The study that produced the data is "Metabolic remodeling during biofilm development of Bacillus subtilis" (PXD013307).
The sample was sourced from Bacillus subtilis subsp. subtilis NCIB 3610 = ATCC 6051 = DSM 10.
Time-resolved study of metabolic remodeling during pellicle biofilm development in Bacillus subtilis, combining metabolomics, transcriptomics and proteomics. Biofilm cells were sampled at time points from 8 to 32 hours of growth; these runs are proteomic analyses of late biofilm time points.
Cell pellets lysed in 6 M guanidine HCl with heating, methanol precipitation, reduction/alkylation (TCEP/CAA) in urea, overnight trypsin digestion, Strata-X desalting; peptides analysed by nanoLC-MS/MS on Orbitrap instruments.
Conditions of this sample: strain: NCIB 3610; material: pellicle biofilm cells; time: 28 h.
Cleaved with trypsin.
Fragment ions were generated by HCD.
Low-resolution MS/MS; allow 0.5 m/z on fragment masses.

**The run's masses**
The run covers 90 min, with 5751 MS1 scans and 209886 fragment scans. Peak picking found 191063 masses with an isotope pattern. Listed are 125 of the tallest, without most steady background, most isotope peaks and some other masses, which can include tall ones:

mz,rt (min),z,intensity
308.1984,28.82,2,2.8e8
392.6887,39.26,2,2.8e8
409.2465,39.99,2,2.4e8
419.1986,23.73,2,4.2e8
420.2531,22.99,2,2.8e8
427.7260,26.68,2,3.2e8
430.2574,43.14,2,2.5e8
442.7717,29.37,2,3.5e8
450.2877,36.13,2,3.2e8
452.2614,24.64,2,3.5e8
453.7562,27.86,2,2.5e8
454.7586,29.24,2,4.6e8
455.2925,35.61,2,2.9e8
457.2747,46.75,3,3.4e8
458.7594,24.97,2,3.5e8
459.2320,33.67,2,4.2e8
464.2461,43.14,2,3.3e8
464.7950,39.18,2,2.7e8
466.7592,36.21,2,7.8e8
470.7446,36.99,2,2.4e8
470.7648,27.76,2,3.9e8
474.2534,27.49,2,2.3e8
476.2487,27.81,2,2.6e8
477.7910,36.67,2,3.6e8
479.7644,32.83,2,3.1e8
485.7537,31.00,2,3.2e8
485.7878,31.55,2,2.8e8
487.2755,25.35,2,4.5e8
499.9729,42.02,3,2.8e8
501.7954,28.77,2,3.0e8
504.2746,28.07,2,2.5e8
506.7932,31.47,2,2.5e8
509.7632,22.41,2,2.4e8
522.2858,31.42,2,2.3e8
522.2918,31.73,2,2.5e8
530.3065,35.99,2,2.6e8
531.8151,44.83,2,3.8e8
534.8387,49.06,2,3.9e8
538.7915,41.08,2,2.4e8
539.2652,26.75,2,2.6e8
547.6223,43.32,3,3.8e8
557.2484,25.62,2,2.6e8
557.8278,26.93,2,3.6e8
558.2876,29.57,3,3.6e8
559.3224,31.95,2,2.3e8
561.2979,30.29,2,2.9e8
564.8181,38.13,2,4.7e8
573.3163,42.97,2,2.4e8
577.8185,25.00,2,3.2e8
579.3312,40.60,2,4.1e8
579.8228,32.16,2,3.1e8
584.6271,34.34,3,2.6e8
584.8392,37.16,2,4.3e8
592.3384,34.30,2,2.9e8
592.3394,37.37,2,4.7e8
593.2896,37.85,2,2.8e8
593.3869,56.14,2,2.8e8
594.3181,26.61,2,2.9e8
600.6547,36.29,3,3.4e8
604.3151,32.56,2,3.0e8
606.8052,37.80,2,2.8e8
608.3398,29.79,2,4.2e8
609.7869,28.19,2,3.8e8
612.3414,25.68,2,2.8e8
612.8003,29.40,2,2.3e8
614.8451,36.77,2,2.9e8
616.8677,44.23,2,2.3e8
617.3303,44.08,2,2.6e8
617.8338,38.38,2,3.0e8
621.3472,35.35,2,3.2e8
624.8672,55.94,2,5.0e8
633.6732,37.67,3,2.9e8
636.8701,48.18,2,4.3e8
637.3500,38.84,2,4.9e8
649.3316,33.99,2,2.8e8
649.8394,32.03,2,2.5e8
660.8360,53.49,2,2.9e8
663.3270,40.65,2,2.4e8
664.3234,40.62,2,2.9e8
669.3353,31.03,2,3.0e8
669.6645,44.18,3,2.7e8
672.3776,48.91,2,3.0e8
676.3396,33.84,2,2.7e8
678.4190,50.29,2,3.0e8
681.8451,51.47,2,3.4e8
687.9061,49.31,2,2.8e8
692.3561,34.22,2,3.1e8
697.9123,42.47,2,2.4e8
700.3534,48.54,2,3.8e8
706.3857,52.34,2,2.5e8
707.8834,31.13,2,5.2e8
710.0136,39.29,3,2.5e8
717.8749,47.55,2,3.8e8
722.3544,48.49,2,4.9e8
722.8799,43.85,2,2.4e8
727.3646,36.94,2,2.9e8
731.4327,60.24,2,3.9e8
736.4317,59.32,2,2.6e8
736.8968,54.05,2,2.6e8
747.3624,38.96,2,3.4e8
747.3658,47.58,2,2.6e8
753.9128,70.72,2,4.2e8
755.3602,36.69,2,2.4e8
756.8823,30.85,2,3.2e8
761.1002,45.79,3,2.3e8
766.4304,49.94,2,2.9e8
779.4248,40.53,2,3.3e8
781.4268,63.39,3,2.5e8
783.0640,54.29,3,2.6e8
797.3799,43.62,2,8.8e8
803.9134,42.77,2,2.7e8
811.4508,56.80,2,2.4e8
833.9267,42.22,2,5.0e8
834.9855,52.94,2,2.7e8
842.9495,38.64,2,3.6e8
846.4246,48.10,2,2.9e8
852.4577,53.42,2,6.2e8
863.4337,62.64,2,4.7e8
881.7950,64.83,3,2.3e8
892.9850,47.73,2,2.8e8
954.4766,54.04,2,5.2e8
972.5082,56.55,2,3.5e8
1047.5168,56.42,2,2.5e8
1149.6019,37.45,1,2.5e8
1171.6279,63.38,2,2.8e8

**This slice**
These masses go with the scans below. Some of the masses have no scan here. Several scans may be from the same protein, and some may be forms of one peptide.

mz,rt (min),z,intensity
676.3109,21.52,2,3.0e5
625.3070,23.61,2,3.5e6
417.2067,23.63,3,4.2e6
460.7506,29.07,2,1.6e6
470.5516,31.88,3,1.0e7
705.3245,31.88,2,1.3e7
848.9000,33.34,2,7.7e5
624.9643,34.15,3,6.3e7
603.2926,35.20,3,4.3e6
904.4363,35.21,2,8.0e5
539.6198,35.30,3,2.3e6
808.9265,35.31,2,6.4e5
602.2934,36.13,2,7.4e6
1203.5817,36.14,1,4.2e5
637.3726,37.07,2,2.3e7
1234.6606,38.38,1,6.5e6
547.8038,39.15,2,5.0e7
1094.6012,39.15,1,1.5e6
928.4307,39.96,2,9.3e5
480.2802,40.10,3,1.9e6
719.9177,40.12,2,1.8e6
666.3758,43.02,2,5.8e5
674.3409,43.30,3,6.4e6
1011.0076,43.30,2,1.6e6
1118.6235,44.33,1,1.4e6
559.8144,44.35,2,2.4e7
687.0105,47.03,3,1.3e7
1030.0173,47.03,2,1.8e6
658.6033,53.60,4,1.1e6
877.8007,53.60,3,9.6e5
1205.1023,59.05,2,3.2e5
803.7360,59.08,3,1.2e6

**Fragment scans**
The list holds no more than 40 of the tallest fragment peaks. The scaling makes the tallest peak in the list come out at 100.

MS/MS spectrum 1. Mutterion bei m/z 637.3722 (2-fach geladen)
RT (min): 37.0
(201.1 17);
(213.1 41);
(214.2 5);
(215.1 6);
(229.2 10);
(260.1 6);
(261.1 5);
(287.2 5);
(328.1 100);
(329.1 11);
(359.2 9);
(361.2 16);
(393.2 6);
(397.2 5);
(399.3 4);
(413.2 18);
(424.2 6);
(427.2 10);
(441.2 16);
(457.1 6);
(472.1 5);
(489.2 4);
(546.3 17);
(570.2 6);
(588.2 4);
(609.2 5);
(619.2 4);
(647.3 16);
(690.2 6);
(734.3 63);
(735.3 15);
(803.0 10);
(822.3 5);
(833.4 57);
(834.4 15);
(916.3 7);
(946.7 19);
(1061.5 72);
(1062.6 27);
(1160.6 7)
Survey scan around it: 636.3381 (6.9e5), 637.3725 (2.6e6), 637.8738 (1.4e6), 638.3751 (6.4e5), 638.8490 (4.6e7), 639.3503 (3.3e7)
Peak labels: 260.1 = y2 +LK, 361.2 = y3 +T, 489.2 = y4 +Q, 546.3 = y5 +G, 647.3 = y6 +T, 734.3 = y7 +S, 833.4 = y8 +V, 946.7 = y9 +I, 1061.5 = y10 +D, 1160.6 = y11 +V, 213.1 = b2 +IV, 328.1 = b3 +D, 441.2 = b4 +I, 424.2 = b4-NH3, 609.2 = b6-H2O, 413.2 = a4, 359.2 = y7-H2O 2+ or y7-NH3 2+, 735.3 = y7 13C, 834.4 = y8 13C, 1062.6 = y10 13C
Top hit: IVDIVSTGQTLK
Estimated probability: 0.99

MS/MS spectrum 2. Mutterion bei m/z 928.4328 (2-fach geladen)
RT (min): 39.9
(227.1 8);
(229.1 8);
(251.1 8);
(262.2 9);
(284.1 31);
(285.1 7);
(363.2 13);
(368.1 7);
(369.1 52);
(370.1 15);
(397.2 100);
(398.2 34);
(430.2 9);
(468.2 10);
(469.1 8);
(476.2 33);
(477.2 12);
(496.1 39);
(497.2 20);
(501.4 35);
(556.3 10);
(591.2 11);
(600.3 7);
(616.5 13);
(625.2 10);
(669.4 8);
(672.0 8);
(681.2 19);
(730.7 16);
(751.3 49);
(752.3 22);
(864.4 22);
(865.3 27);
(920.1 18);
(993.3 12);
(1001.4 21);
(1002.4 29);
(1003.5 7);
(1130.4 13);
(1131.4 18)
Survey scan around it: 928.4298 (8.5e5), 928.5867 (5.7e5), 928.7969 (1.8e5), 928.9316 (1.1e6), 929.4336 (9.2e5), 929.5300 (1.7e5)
Peak labels: 262.2 = y2 +SR, 363.2 = y3 +T, 476.2 = y4 +I, 591.2 = y5 +D, 751.3 = y6 +C(cam), 864.4 = y7 +I, 1001.4 = y8 +H, 501.4 = y8 2+, 1130.4 = y9 +E, 616.5 = y10 2+ +T, 730.7 = y12 2+ +VE, 227.1 = b2 +EN(-nh3), 284.1 = b3 +G, 397.2 = b4 +L, 496.1 = b5 +V, 625.2 = b6 +E, 369.1 = a4, 468.2 = a5, 398.2 = b4 13C, 477.2 = y4 13C, 752.3 = y6 13C
Top hit: EN(-nh3)GLVETEHIC(cam)DITSR
Estimated probability: 0.70

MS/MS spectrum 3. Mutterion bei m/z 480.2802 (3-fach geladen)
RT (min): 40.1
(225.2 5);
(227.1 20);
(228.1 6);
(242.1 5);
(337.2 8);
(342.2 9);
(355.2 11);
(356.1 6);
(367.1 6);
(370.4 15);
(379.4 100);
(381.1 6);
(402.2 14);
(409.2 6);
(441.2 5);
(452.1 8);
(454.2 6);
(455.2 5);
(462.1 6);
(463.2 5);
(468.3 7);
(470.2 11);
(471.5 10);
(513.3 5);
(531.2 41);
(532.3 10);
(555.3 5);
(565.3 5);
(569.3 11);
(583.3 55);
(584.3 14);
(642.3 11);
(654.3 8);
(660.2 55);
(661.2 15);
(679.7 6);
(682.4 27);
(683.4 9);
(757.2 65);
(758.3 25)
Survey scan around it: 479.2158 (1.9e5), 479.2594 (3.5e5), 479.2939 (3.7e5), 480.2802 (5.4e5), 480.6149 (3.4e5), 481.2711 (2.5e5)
Peak labels: 402.2 = y3 +NLR, 531.2 = y4 +E, 660.2 = y5 +E, 757.2 = y6 +P, 379.4 = y6 2+, 242.1 = b2 +KL, 355.2 = b3 +I, 468.3 = b4 +I, 583.3 = b5 +D, 682.4 = b6 +V, 342.2 = b6 2+, 513.3 = y4-H2O, 642.3 = y5-H2O, 337.2 = b3-H2O, 565.3 = b5-H2O, 381.1 = b7-H2O 2+, 555.3 = a5, 532.3 = y4 13C, 584.3 = b5 13C, 661.2 = y5 13C, 683.4 = b6 13C, 758.3 = y6 13C
Top hit: KLIIDVPEENLR
Estimated probability: 0.99

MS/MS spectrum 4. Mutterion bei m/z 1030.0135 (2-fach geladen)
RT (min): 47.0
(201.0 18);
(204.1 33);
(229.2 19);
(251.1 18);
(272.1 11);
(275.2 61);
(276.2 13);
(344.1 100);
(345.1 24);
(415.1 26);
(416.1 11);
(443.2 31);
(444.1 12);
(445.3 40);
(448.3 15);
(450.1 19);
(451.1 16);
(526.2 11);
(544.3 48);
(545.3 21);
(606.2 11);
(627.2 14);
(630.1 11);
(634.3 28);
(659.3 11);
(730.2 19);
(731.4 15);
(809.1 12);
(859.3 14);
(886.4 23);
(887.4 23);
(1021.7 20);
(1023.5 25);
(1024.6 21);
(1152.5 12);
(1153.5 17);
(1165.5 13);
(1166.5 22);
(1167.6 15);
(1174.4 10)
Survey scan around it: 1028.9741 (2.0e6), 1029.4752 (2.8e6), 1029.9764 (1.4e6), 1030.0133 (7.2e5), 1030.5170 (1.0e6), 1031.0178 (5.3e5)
Peak labels: 204.1 = y2 +GK, 275.2 = y3 +A, 445.3 = y5 +GI, 544.3 = y6 +V, 659.3 = y7 +D, 886.4 = y10 +GVA, 1023.5 = y11 +H, 1152.5 = y12 +E, 809.1 = y16 2+, 229.2 = b2 +PM, 344.1 = b3 +D, 443.2 = b4 +V, 526.2 = b5-H2O, 627.2 = b6-H2O, 201.0 = a2, 415.1 = a4, 444.1 = b4 13C, 545.3 = y6 13C
Top hit: PMDVTTYVEHGVADVGIAGK
Estimated probability: 0.99

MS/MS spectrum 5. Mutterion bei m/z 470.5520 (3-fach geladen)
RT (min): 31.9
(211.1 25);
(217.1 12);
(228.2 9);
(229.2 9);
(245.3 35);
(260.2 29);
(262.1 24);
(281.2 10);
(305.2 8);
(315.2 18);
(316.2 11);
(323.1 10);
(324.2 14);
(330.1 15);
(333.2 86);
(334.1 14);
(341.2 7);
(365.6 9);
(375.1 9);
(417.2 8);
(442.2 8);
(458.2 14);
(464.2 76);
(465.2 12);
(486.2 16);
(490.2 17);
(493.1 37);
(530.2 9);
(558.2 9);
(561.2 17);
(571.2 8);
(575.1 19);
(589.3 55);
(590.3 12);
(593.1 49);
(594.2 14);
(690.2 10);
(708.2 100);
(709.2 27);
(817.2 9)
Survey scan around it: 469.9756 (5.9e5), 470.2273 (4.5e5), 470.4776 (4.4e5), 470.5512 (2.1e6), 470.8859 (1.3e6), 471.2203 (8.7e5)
Peak labels: 262.1 = y2 +SR, 333.2 = y3 +A, 464.2 = y4 +M, 593.1 = y5 +E, 708.2 = y6 +D, 260.2 = b2 +MK, 375.1 = b3 +D, 490.2 = b4 +D, 589.3 = b5 +V, 571.2 = b5-H2O, 530.2 = b9-H2O 2+, 465.2 = y4 13C, 590.3 = b5 13C, 594.2 = y5 13C, 709.2 = y6 13C
Top hit: MKDDVIDEMASR
Estimated probability: 0.99

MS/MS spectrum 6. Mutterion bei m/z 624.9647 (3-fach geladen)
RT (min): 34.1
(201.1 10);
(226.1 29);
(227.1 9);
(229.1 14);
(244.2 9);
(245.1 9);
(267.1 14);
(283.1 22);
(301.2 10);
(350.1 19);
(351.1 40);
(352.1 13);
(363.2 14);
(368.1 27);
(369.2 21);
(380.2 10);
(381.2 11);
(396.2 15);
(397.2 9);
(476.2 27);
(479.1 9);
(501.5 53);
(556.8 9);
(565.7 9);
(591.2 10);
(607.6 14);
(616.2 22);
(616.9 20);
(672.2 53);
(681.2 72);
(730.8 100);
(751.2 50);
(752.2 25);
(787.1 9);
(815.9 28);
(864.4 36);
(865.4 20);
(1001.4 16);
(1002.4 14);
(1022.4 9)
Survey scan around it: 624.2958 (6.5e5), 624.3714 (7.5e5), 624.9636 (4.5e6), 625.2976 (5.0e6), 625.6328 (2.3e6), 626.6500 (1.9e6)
Peak labels: 363.2 = y3 +TSR, 476.2 = y4 +I, 591.2 = y5 +D, 751.2 = y6 +C(cam), 864.4 = y7 +I, 1001.4 = y8 +H, 501.5 = y8 2+, 565.7 = y9 2+ +E, 616.2 = y10 2+ +T, 681.2 = y11 2+ +E, 730.8 = y12 2+ +V, 787.1 = y13 2+ +L, 815.9 = y14 2+ +G, 301.2 = b3 +ENG, 556.8 = y9-H2O 2+, 226.1 = b2-H2O, 396.2 = b4-H2O, 244.2 = b2 or y2-H2O, 752.2 = y6 13C, 865.4 = y7 13C
Top hit: ENGLVETEHIC(cam)DITSR
Estimated probability: 0.99

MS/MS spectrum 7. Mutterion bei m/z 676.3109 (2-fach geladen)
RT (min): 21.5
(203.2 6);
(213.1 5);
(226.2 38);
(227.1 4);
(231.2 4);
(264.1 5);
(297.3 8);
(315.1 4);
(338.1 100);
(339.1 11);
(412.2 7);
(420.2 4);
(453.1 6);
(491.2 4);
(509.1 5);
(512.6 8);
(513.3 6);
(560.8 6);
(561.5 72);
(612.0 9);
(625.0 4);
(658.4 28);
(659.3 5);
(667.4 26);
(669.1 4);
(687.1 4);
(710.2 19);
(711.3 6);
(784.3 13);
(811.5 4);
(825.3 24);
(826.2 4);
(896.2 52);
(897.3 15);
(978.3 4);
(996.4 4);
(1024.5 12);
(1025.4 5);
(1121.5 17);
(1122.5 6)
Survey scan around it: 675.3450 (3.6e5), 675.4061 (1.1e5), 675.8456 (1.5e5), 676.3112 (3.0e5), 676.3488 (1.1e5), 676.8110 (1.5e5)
Peak labels: 338.1 = y2 +YR, 453.1 = y3 +D, 784.3 = b7, 412.2 = b4-H2O, 996.4 = b9-H2O, 667.4 = p-H2O 2+
Top hit: DEQGIIQDDYR
Estimated probability: 0.90

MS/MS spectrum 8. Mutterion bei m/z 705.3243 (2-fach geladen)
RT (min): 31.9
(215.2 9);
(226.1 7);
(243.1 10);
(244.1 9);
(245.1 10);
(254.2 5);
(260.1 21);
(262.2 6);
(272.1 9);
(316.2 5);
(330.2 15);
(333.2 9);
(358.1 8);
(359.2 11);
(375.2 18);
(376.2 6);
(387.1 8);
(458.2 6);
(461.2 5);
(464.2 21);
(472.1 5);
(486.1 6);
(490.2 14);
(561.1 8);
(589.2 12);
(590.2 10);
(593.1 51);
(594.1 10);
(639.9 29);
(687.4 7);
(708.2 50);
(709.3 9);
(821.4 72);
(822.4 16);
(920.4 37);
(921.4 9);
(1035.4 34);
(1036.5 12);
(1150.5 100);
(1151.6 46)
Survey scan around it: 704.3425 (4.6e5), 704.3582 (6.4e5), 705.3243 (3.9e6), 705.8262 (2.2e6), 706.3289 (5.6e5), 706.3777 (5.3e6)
The same neutral mass as scan 5, in a different charge state and at about the same time. Recurring here: that scan's b3, b4, b5, y2, y3, y4, y5 and y6.
Peak labels: 262.2 = y2 +SR, 333.2 = y3 +A, 464.2 = y4 +M, 593.1 = y5 +E, 708.2 = y6 +D, 821.4 = y7 +I, 920.4 = y8 +V, 461.2 = y8 2+, 1035.4 = y9 +D, 1150.5 = y10 +D, 639.9 = y11 2+ +K, 260.1 = b2 +MK, 375.2 = b3 +D, 490.2 = b4 +D, 589.2 = b5 +V, 245.1 = y2-NH3, 316.2 = y3-NH3, 243.1 = b2-NH3, 358.1 = b3-NH3, 472.1 = b4-H2O, 561.1 = a5, 376.2 = b3 13C, 594.1 = y5 13C, 709.3 = y6 13C, 822.4 = y7 13C, 921.4 = y8 13C, 1036.5 = y9 13C, 1151.6 = y10 13C
Top hit: MKDDVIDEMASR
Estimated probability: 0.99

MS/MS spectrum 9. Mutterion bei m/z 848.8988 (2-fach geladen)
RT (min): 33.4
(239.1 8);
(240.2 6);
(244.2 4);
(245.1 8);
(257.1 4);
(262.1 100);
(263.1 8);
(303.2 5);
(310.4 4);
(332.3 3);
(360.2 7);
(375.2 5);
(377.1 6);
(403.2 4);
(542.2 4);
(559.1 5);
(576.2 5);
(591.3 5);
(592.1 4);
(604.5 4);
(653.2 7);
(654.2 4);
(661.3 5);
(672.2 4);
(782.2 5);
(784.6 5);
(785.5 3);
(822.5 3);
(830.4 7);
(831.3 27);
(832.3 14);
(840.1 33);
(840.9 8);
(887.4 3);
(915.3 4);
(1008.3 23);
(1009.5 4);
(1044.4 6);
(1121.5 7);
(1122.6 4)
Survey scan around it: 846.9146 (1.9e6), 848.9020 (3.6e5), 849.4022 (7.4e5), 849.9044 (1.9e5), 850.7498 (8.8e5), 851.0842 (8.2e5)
Peak labels: 262.1 = y2 +SR, 377.1 = y3 +D, 653.2 = y5 +FE, 782.2 = y6 +E, 1008.3 = y8 +PE, 1121.5 = y9 +L, 257.1 = b3 +QAG, 576.2 = b5 +YR, 915.3 = b8 +LPE, 1044.4 = b9 +E, 245.1 = y2-NH3, 239.1 = b3-H2O, 403.2 = b4-NH3, 559.1 = b5-NH3, 661.3 = a6, 887.4 = a8, 840.1 = p-H2O 2+, 1009.5 = y8 13C, 1122.6 = y9 13C
Top hit: QAGYRLPEEFEDSR
Estimated probability: 0.99

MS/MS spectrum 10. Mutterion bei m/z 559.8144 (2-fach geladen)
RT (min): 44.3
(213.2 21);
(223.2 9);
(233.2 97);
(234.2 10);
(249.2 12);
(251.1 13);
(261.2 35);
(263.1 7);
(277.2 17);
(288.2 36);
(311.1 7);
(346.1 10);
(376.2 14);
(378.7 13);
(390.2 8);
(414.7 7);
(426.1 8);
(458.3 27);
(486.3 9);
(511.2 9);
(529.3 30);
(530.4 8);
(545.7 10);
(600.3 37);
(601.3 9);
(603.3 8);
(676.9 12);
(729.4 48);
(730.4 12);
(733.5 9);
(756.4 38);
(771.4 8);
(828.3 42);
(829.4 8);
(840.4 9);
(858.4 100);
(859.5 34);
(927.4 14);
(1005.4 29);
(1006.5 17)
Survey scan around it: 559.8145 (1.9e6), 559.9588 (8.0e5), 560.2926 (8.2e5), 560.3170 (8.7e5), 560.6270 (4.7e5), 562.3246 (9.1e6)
Peak labels: 288.2 = y2 +LR, 458.3 = y4 +GL, 529.3 = y5 +A, 600.3 = y6 +A, 729.4 = y7 +E, 858.4 = y8 +E, 1005.4 = y9 +F, 261.2 = b2 +IF, 390.2 = b3 +E, 840.4 = y8-H2O, 233.2 = a2, 530.4 = y5 13C, 601.3 = y6 13C, 730.4 = y7 13C, 859.5 = y8 13C, 1006.5 = y9 13C
Top hit: IFEEAAGLLR
Estimated probability: 0.99

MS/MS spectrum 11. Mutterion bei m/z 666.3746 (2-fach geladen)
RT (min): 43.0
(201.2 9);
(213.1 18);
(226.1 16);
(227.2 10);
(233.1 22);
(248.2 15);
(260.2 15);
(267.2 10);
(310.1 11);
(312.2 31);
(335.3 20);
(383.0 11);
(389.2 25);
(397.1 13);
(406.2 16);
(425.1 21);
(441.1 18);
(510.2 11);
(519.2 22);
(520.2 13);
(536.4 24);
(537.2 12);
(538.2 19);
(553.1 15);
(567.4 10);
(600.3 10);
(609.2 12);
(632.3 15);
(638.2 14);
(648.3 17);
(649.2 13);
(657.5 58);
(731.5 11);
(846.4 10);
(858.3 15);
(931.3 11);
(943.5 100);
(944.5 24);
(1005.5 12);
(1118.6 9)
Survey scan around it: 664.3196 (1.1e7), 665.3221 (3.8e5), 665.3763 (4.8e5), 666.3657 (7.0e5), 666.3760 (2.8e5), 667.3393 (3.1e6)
Relative to scan 10, this peptide measures about 213.12 Da heavier. Recurring here: that scan's y6, y8 and y9.
Peak labels: 600.3 = y6, 858.3 = y8 +EE, 1005.5 = y9 +F, 1118.6 = y10 +I, 931.3 = b9, 310.1 = b3-NH3, 657.5 = p-H2O 2+
Top hit: GRIFEEAAGLLR
Estimated probability: 0.99

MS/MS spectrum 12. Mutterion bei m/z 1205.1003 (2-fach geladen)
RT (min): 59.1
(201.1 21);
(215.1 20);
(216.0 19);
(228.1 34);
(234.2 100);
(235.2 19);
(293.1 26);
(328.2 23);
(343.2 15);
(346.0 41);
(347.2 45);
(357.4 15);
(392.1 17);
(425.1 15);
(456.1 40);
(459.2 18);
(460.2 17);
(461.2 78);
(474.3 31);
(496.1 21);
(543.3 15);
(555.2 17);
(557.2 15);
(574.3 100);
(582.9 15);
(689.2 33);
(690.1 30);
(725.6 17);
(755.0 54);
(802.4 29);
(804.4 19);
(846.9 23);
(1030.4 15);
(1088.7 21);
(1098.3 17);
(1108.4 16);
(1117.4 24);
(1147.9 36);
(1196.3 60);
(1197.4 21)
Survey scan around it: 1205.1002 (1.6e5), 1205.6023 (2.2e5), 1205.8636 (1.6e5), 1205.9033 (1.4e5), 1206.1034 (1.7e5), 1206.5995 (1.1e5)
Peak labels: 234.2 = y2 +SK, 347.2 = y3 +I, 461.2 = y4 +N, 574.3 = y5 +L, 689.2 = y6 +D, 802.4 = y7 +L, 1030.4 = y9 +EV, 846.9 = y14 2+, 1098.3 = y18 2+, 1147.9 = y19 2+ +V, 215.1 = b2 +DV, 346.0 = b3 +M, 459.2 = b4 +L, 1117.4 = b9, 755.0 = b12 2+ +VYE, 804.4 = b13 2+ +V, 557.2 = y5-NH3, 328.2 = b3-H2O, 1196.3 = p-H2O 2+
Top hit: DVMLEEERDVYEVLDLNISK
Estimated probability: 0.99

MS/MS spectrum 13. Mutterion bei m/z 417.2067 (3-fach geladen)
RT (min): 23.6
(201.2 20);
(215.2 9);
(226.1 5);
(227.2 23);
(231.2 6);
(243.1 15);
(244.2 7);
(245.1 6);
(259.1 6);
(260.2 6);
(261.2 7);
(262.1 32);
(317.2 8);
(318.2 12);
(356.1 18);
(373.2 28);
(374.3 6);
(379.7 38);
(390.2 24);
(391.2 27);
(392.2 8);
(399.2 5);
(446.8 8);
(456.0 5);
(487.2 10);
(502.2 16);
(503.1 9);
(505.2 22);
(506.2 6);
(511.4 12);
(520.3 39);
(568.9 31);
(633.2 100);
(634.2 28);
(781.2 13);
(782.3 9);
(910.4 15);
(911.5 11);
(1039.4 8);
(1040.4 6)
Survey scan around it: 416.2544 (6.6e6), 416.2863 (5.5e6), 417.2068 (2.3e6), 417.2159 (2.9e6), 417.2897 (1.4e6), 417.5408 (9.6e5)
Peak labels: 390.2 = y3 +SRK, 505.2 = y4 +D, 781.2 = y6 +FE, 391.2 = y6 2+, 261.2 = y6 3+, 910.4 = y7 +E, 456.0 = y7 2+, 1039.4 = y8 +E, 520.3 = y8 2+, 568.9 = y9 2+ +P, 379.7 = y9 3+, 487.2 = y4-H2O, 446.8 = y7-H2O 2+, 511.4 = y8-H2O 2+, 373.2 = b6 2+ or y3-NH3, 506.2 = y4 13C, 911.5 = y7 13C, 1040.4 = y8 13C
Top hit: LPEEFEDSRK
Estimated probability: 0.99

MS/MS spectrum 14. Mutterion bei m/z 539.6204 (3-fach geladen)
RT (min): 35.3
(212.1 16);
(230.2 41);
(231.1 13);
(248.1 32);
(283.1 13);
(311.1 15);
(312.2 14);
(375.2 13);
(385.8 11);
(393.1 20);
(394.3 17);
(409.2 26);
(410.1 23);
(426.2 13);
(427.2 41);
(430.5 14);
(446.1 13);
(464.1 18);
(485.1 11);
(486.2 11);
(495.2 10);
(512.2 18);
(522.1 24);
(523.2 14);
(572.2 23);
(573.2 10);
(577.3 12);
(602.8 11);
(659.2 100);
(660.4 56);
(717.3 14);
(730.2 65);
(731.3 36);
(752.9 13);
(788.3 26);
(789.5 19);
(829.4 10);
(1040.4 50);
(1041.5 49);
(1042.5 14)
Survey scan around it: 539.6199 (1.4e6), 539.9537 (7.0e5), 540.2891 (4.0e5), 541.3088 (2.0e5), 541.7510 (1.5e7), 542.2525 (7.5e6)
Peak labels: 485.1 = y3 +YFR, 572.2 = y4 +S, 659.2 = y5 +S, 730.2 = y6 +A, 829.4 = y7 +V, 1040.4 = y9 +PN, 602.8 = y10 2+ +Y, 717.3 = y12 2+ +TK, 577.3 = b5, 788.3 = b7 +PN, 385.8 = b7-H2O 2+, 573.2 = y4 13C, 731.3 = y6 13C
Top hit: IATKYPNVASSYFR
Estimated probability: 0.99

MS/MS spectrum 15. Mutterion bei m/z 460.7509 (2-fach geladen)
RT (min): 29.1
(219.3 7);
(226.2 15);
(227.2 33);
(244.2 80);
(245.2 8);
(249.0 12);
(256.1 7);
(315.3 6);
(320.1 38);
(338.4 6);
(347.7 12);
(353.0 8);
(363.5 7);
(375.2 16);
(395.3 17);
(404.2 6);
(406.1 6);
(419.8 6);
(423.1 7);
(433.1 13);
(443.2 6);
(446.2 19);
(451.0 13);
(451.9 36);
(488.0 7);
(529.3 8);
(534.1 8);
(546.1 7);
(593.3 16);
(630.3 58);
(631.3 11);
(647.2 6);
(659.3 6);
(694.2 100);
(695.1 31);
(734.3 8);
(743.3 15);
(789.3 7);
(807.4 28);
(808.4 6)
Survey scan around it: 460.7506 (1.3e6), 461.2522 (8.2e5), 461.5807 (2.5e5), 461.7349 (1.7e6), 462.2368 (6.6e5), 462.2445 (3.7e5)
Peak labels: 244.2 = y2 +PK, 375.2 = y3 +M, 446.2 = y4 +A, 593.3 = y5 +M(ox), 694.2 = y6 +T, 347.7 = y6 2+, 807.4 = y7 +L, 404.2 = y7 2+, 227.2 = b2 +LL, 546.1 = b5 +TM(ox)A, 226.2 = y2-H2O, 789.3 = y7-H2O, 395.3 = y7-H2O 2+, 659.3 = b6-H2O, 451.9 = p-H2O 2+, 695.1 = y6 13C, 808.4 = y7 13C
Top hit: LLTM(ox)AMPK
Estimated probability: 0.99

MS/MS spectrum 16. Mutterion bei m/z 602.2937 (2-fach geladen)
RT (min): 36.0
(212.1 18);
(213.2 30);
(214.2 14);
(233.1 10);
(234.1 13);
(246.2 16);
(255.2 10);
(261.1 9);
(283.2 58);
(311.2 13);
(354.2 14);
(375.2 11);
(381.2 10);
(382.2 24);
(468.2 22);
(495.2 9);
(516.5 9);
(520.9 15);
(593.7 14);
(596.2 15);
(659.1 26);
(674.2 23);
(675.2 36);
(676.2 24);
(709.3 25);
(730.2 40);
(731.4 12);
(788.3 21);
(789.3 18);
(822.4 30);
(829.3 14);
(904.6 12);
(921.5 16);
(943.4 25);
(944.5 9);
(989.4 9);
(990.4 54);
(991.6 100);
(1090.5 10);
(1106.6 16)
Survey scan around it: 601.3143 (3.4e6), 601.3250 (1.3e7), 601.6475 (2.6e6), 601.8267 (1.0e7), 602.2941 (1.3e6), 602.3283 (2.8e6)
Relative to scan 14, the neutral mass is about 413.27 Da lighter. Shared peaks include that scan's y5, y6 and y7. Shifted by that mass: that scan's b7 to 375.2 (b3 here).
Peak labels: 659.1 = y5, 730.2 = y6 +A, 829.3 = y7 +V, 943.4 = y8 +N, 520.9 = y9 2+ +P, 261.1 = b2 +YP, 375.2 = b3 +N, 468.2 = y3-NH3, 233.1 = a2, 731.4 = y6 13C, 944.5 = y8 13C
Top hit: YPNVASSYFR
Estimated probability: 0.99

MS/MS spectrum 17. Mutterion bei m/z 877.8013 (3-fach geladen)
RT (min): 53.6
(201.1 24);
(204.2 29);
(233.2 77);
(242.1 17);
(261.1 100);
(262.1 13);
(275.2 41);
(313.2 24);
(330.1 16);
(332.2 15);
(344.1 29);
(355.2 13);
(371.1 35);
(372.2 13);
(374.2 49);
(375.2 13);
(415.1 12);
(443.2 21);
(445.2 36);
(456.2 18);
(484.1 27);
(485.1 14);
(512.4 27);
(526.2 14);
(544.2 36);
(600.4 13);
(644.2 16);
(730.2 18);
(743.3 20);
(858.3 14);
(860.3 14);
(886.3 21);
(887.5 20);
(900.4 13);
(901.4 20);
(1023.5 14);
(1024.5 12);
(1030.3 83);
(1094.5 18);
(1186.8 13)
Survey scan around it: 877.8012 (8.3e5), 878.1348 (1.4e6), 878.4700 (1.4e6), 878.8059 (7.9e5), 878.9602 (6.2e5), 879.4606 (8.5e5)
Relative to scan 4, this peptide measures about 572.37 Da heavier. The peaks in common include that scan's y2, y3, y6 and y11.
Peak labels: 204.2 = y2 +GK, 275.2 = y3 +A, 544.2 = y6 +VGI, 330.1 = y7 2+ +D, 730.2 = y8 +A, 415.1 = y9 2+ +V, 1023.5 = y11 +HG, 512.4 = y11 2+, 858.3 = y17 2+, 1030.3 = y20 2+ +PMD, 261.1 = b2 +FI, 374.2 = b3 +L, 371.1 = y4-NH3, 526.2 = y6-H2O, 233.2 = a2, 445.2 = y5 or b4, 1094.5 = y21 2+ or b20 2+, 375.2 = b3 13C
Top hit: FILAKPMDVTTYVEHGVADVGIAGK
Estimated probability: 0.99

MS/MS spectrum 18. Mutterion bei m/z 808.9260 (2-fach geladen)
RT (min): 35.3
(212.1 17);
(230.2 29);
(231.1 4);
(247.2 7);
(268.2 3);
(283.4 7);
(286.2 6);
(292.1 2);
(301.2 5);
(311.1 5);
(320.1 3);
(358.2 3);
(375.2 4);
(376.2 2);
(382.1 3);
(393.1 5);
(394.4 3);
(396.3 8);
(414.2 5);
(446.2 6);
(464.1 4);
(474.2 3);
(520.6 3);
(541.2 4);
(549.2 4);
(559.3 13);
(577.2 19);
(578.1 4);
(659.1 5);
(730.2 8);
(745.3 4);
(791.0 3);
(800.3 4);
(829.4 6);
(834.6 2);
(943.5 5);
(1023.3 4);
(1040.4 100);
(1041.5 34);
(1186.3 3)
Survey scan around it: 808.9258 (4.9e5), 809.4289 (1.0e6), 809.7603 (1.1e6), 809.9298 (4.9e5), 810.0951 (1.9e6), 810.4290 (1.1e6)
The same neutral mass as scan 14, at another charge and at about the same time. Shared peaks include that scan's b5, y5, y6, y7 and y9.
Peak labels: 659.1 = y5, 730.2 = y6 +A, 829.4 = y7 +V, 943.5 = y8 +N, 1040.4 = y9 +P, 286.2 = b3 +IAT, 414.2 = b4 +K, 577.2 = b5 +Y, 268.2 = b3-H2O, 396.3 = b4-H2O, 559.3 = b5-H2O, 549.2 = a5, 578.1 = b5 13C, 1041.5 = y9 13C
Top hit: IATKYPNVASSYFR
Estimated probability: 0.99

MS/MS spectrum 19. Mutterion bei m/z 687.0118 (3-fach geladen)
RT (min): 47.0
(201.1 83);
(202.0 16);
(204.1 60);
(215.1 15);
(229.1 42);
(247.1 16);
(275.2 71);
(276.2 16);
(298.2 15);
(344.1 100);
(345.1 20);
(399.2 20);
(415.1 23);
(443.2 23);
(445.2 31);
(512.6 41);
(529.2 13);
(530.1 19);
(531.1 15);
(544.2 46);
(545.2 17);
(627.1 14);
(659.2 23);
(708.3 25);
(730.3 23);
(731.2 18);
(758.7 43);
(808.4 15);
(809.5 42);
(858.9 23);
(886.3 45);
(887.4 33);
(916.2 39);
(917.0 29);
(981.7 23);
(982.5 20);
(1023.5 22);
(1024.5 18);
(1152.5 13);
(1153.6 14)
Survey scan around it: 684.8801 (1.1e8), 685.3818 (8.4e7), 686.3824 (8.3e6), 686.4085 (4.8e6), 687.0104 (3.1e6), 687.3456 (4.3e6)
The same neutral mass as scan 4, at another charge and at about the same time. The peaks in common include scan 4's b3, b4, y2, y3, y5, y7, y11 and y12.
Peak labels: 204.1 = y2 +GK, 275.2 = y3 +A, 445.2 = y5 +GI, 659.2 = y7 +DV, 730.3 = y8 +A, 1023.5 = y11 +HGV, 512.6 = y11 2+, 1152.5 = y12 +E, 708.3 = y14 2+ +YV, 858.9 = y17 2+ +VTT, 916.2 = y18 2+ +D, 981.7 = y19 2+ +M, 229.1 = b2 +PM, 344.1 = b3 +D, 443.2 = b4 +V, 627.1 = b6-H2O, 201.1 = a2, 415.1 = a4 or y9 2+, 544.2 = b5 or y6, 758.7 = y15 2+ or b14 2+, 1024.5 = y11 13C
Top hit: PMDVTTYVEHGVADVGIAGK
Estimated probability: 0.99

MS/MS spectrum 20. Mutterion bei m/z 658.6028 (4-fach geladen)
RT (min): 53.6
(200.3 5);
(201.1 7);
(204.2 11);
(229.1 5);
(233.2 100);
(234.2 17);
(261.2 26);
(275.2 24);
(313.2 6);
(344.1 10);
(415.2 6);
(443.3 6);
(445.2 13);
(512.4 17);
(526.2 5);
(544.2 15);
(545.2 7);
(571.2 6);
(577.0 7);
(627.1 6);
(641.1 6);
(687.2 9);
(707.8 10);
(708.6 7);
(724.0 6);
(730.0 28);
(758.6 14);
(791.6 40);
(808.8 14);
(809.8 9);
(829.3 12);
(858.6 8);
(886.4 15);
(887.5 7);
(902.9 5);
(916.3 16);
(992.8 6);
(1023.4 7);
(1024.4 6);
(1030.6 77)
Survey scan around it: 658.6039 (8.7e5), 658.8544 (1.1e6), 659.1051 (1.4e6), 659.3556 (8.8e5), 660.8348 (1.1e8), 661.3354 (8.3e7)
The same neutral mass as scan 17, in a different charge state and at about the same time. Shared peaks include that scan's b2, y2, y3, y6, y9 2+, y11, y11 2+ and y17 2+.
Peak labels: 204.2 = y2 +GK, 275.2 = y3 +A, 544.2 = y6 +VGI, 415.2 = y9 2+ +VAD, 886.4 = y10 +G, 1023.4 = y11 +H, 512.4 = y11 2+, 707.8 = y14 2+ +YVE, 758.6 = y15 2+ +T, 808.8 = y16 2+ +T, 858.6 = y17 2+ +V, 687.2 = y20 3+ +PMD, 791.6 = y23 3+ +LAK, 261.2 = b2 +FI, 526.2 = y6-H2O, 233.2 = a2, 445.2 = y5 or b4, 829.3 = y9 or b24 3+, 916.3 = b8 or y18 2+, 887.5 = y10 13C, 1024.4 = y11 13C
Top hit: FILAKPMDVTTYVEHGVADVGIAGK
Estimated probability: 0.99

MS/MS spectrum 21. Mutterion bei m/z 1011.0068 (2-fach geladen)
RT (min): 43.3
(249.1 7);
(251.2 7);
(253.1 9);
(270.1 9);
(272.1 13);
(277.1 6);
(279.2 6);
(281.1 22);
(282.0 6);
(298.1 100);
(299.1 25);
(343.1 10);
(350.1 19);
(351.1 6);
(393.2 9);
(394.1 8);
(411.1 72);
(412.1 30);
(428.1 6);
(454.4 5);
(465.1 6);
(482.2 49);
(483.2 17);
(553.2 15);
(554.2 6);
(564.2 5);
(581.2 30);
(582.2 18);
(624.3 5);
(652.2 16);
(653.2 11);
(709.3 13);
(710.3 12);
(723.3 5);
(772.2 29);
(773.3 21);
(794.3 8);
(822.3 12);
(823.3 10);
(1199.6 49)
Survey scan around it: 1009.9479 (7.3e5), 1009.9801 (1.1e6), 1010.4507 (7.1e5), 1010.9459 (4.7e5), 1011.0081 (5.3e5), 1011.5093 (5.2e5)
Peak labels: 272.1 = y2 +PR, 343.1 = y3 +A, 772.2 = y7, 1199.6 = y11, 298.1 = b2 +C(cam)H, 411.1 = b3 +L, 482.2 = b4 +A, 581.2 = b5 +V, 652.2 = b6 +A, 709.3 = b7 +G, 822.3 = b8 +L, 393.2 = b3-H2O, 465.1 = b4-NH3, 564.2 = b5-NH3, 270.1 = a2, 553.2 = a5, 624.3 = a6, 794.3 = a8, 483.2 = b4 13C
Top hit: C(cam)HLAVAGLPNTDWSGVAPR
Estimated probability: 0.99

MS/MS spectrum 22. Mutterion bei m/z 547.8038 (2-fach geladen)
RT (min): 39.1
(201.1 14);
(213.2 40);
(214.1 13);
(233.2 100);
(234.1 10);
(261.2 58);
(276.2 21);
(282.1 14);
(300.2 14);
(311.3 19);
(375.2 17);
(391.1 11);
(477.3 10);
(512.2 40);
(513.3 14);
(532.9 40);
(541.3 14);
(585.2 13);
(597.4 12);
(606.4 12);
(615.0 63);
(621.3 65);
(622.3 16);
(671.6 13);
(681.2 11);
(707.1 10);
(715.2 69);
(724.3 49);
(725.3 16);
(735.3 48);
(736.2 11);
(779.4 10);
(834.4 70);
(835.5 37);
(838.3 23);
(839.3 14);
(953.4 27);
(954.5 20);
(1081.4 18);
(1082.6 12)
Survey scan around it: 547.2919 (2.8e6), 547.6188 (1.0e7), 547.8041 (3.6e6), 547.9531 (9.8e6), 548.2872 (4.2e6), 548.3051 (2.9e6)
Peak labels: 621.3 = y5, 311.3 = y5 2+, 735.3 = y6 +N, 834.4 = y7 +V, 261.2 = b2 +FI, 233.2 = a2, 622.3 = y5 13C, 736.2 = y6 13C, 835.5 = y7 13C
Top hit: FIVNPVSYR
Estimated probability: 0.90

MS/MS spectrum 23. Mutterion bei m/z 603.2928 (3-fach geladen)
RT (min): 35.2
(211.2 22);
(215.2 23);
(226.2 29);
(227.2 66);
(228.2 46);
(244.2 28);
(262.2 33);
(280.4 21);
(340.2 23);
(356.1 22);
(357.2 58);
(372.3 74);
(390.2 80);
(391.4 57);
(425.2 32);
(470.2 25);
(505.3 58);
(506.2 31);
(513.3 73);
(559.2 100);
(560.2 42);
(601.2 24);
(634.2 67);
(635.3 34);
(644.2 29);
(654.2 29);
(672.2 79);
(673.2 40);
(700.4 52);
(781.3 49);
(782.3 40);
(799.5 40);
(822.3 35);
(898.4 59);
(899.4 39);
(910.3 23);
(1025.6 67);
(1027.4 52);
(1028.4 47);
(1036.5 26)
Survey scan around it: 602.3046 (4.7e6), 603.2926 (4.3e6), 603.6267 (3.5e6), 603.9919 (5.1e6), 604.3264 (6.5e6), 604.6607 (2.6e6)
Against scan 13, this peptide measures about 558.26 Da heavier. The peaks in common include scan 13's y3, y4, y6 and y7.
Peak labels: 390.2 = y3 +SRK, 505.3 = y4 +D, 634.2 = y5 +E, 781.3 = y6 +F, 910.3 = y7 +E, 559.2 = b5, 280.4 = b5 2+, 672.2 = b6 +L, 898.4 = b8 +PE, 1027.4 = b9 +E, 654.2 = b6-H2O, 560.2 = b5 13C, 635.3 = y5 13C, 673.2 = b6 13C, 899.4 = b8 13C
Top hit: (pyro)-QAGYRLPEEFEDSRK
Estimated probability: 0.99

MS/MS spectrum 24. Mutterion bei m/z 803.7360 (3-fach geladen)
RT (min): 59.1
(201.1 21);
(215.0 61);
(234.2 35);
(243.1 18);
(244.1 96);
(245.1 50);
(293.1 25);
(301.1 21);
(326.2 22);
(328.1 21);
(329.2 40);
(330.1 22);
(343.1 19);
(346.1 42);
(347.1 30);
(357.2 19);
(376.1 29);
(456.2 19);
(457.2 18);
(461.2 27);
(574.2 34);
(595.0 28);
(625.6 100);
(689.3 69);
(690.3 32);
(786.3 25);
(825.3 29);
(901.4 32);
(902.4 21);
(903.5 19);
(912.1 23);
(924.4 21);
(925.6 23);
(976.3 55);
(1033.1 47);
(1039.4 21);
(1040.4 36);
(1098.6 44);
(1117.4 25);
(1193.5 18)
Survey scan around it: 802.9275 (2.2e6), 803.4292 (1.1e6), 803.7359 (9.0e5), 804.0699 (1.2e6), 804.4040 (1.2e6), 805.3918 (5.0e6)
Same neutral mass as scan 12, at another charge and at about the same time. The peaks in common include scan 12's b2, b3, b9, y2, y3, y4, y5 and y6.
Peak labels: 234.2 = y2 +SK, 347.1 = y3 +I, 461.2 = y4 +N, 574.2 = y5 +L, 689.3 = y6 +D, 901.4 = y8 +VL, 1193.5 = y10 +YE, 976.3 = y16 2+, 215.0 = b2 +DV, 346.1 = b3 +M, 1117.4 = b9, 329.2 = y3-H2O, 328.1 = b3-H2O, 902.4 = y8 13C
Top hit: DVMLEEERDVYEVLDLNISK
Estimated probability: 0.99

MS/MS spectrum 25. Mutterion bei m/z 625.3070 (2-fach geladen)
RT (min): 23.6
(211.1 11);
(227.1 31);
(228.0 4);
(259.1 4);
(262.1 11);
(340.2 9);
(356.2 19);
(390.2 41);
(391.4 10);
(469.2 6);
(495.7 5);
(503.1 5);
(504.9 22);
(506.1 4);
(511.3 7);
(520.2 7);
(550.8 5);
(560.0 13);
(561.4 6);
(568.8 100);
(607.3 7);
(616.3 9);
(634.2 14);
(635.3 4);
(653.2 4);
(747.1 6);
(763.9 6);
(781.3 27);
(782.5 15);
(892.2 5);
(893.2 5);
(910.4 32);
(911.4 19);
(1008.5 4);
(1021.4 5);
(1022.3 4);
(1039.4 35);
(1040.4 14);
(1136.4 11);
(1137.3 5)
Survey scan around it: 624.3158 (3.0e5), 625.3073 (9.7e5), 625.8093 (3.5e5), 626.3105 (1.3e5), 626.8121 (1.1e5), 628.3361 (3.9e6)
Same neutral mass as scan 13, at another charge and at about the same time. The peaks in common include that scan's y3, y6, y7, y8, y8 2+ and y9 2+.
Peak labels: 390.2 = y3 +SRK, 634.2 = y5 +ED, 781.3 = y6 +F, 910.4 = y7 +E, 1039.4 = y8 +E, 520.2 = y8 2+, 1136.4 = y9 +P, 568.8 = y9 2+, 211.1 = b2 +LP, 340.2 = b3 +E, 469.2 = b4 +E, 1021.4 = y8-H2O, 511.3 = y8-H2O 2+, 560.0 = y9-H2O 2+, 391.4 = y3 13C, 635.3 = y5 13C, 782.5 = y6 13C, 911.4 = y7 13C, 1040.4 = y8 13C, 1137.3 = y9 13C
Top hit: LPEEFEDSRK
Estimated probability: 0.99

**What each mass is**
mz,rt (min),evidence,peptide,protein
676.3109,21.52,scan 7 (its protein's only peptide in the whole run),DEQGIIQDDYR,gmuD (rests on one peptide)
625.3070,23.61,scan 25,LPEEFEDSRK,hisG
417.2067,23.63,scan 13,LPEEFEDSRK,hisG
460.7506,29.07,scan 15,LLTM(ox)AMPK,hisG
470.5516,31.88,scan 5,MKDDVIDEMASR,hisG
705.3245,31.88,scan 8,MKDDVIDEMASR,hisG
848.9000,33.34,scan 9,QAGYRLPEEFEDSR,hisG
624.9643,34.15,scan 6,ENGLVETEHIC(cam)DITSR,hisG
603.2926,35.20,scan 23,(pyro)-QAGYRLPEEFEDSRK,hisG
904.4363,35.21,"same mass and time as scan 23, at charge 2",(pyro)-QAGYRLPEEFEDSRK,hisG
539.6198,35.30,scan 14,IATKYPNVASSYFR,hisG
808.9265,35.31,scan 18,IATKYPNVASSYFR,hisG
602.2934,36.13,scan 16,YPNVASSYFR,hisG
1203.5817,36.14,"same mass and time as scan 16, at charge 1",YPNVASSYFR,hisG
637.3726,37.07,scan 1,IVDIVSTGQTLK,hisG
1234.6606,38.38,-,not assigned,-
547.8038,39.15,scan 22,FIVNPVSYR,hisG
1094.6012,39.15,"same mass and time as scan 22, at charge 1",FIVNPVSYR,hisG
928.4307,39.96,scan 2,EN(-nh3)GLVETEHIC(cam)DITSR (uncertain),"hisG, if the peptide is right"
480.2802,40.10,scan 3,KLIIDVPEENLR,hisG
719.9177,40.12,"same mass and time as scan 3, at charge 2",KLIIDVPEENLR,hisG
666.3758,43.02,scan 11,GRIFEEAAGLLR,hisG
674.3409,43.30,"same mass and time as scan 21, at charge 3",C(cam)HLAVAGLPNTDWSGVAPR,hisG
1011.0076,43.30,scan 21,C(cam)HLAVAGLPNTDWSGVAPR,hisG
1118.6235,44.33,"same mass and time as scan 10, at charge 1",IFEEAAGLLR,hisG
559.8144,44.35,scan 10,IFEEAAGLLR,hisG
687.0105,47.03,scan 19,PMDVTTYVEHGVADVGIAGK,hisG
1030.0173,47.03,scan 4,PMDVTTYVEHGVADVGIAGK,hisG
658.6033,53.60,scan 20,FILAKPMDVTTYVEHGVADVGIAGK,hisG
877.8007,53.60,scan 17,FILAKPMDVTTYVEHGVADVGIAGK,hisG
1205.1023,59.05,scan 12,DVMLEEERDVYEVLDLNISK,hisG
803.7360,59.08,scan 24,DVMLEEERDVYEVLDLNISK,hisG

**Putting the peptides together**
- Scans 1, 3, 4, 5, 6, 8, 9, 10, 11, 12, 13, 14, 15, 16, 17, 18, 19, 20, 21, 22, 23, 24 and 25: 17 peptides of ATP phosphoribosyltransferase (hisG, O34520). These scans cover residues 4-127 and 154-202 of its 213 residues. Scan 2 may belong here too.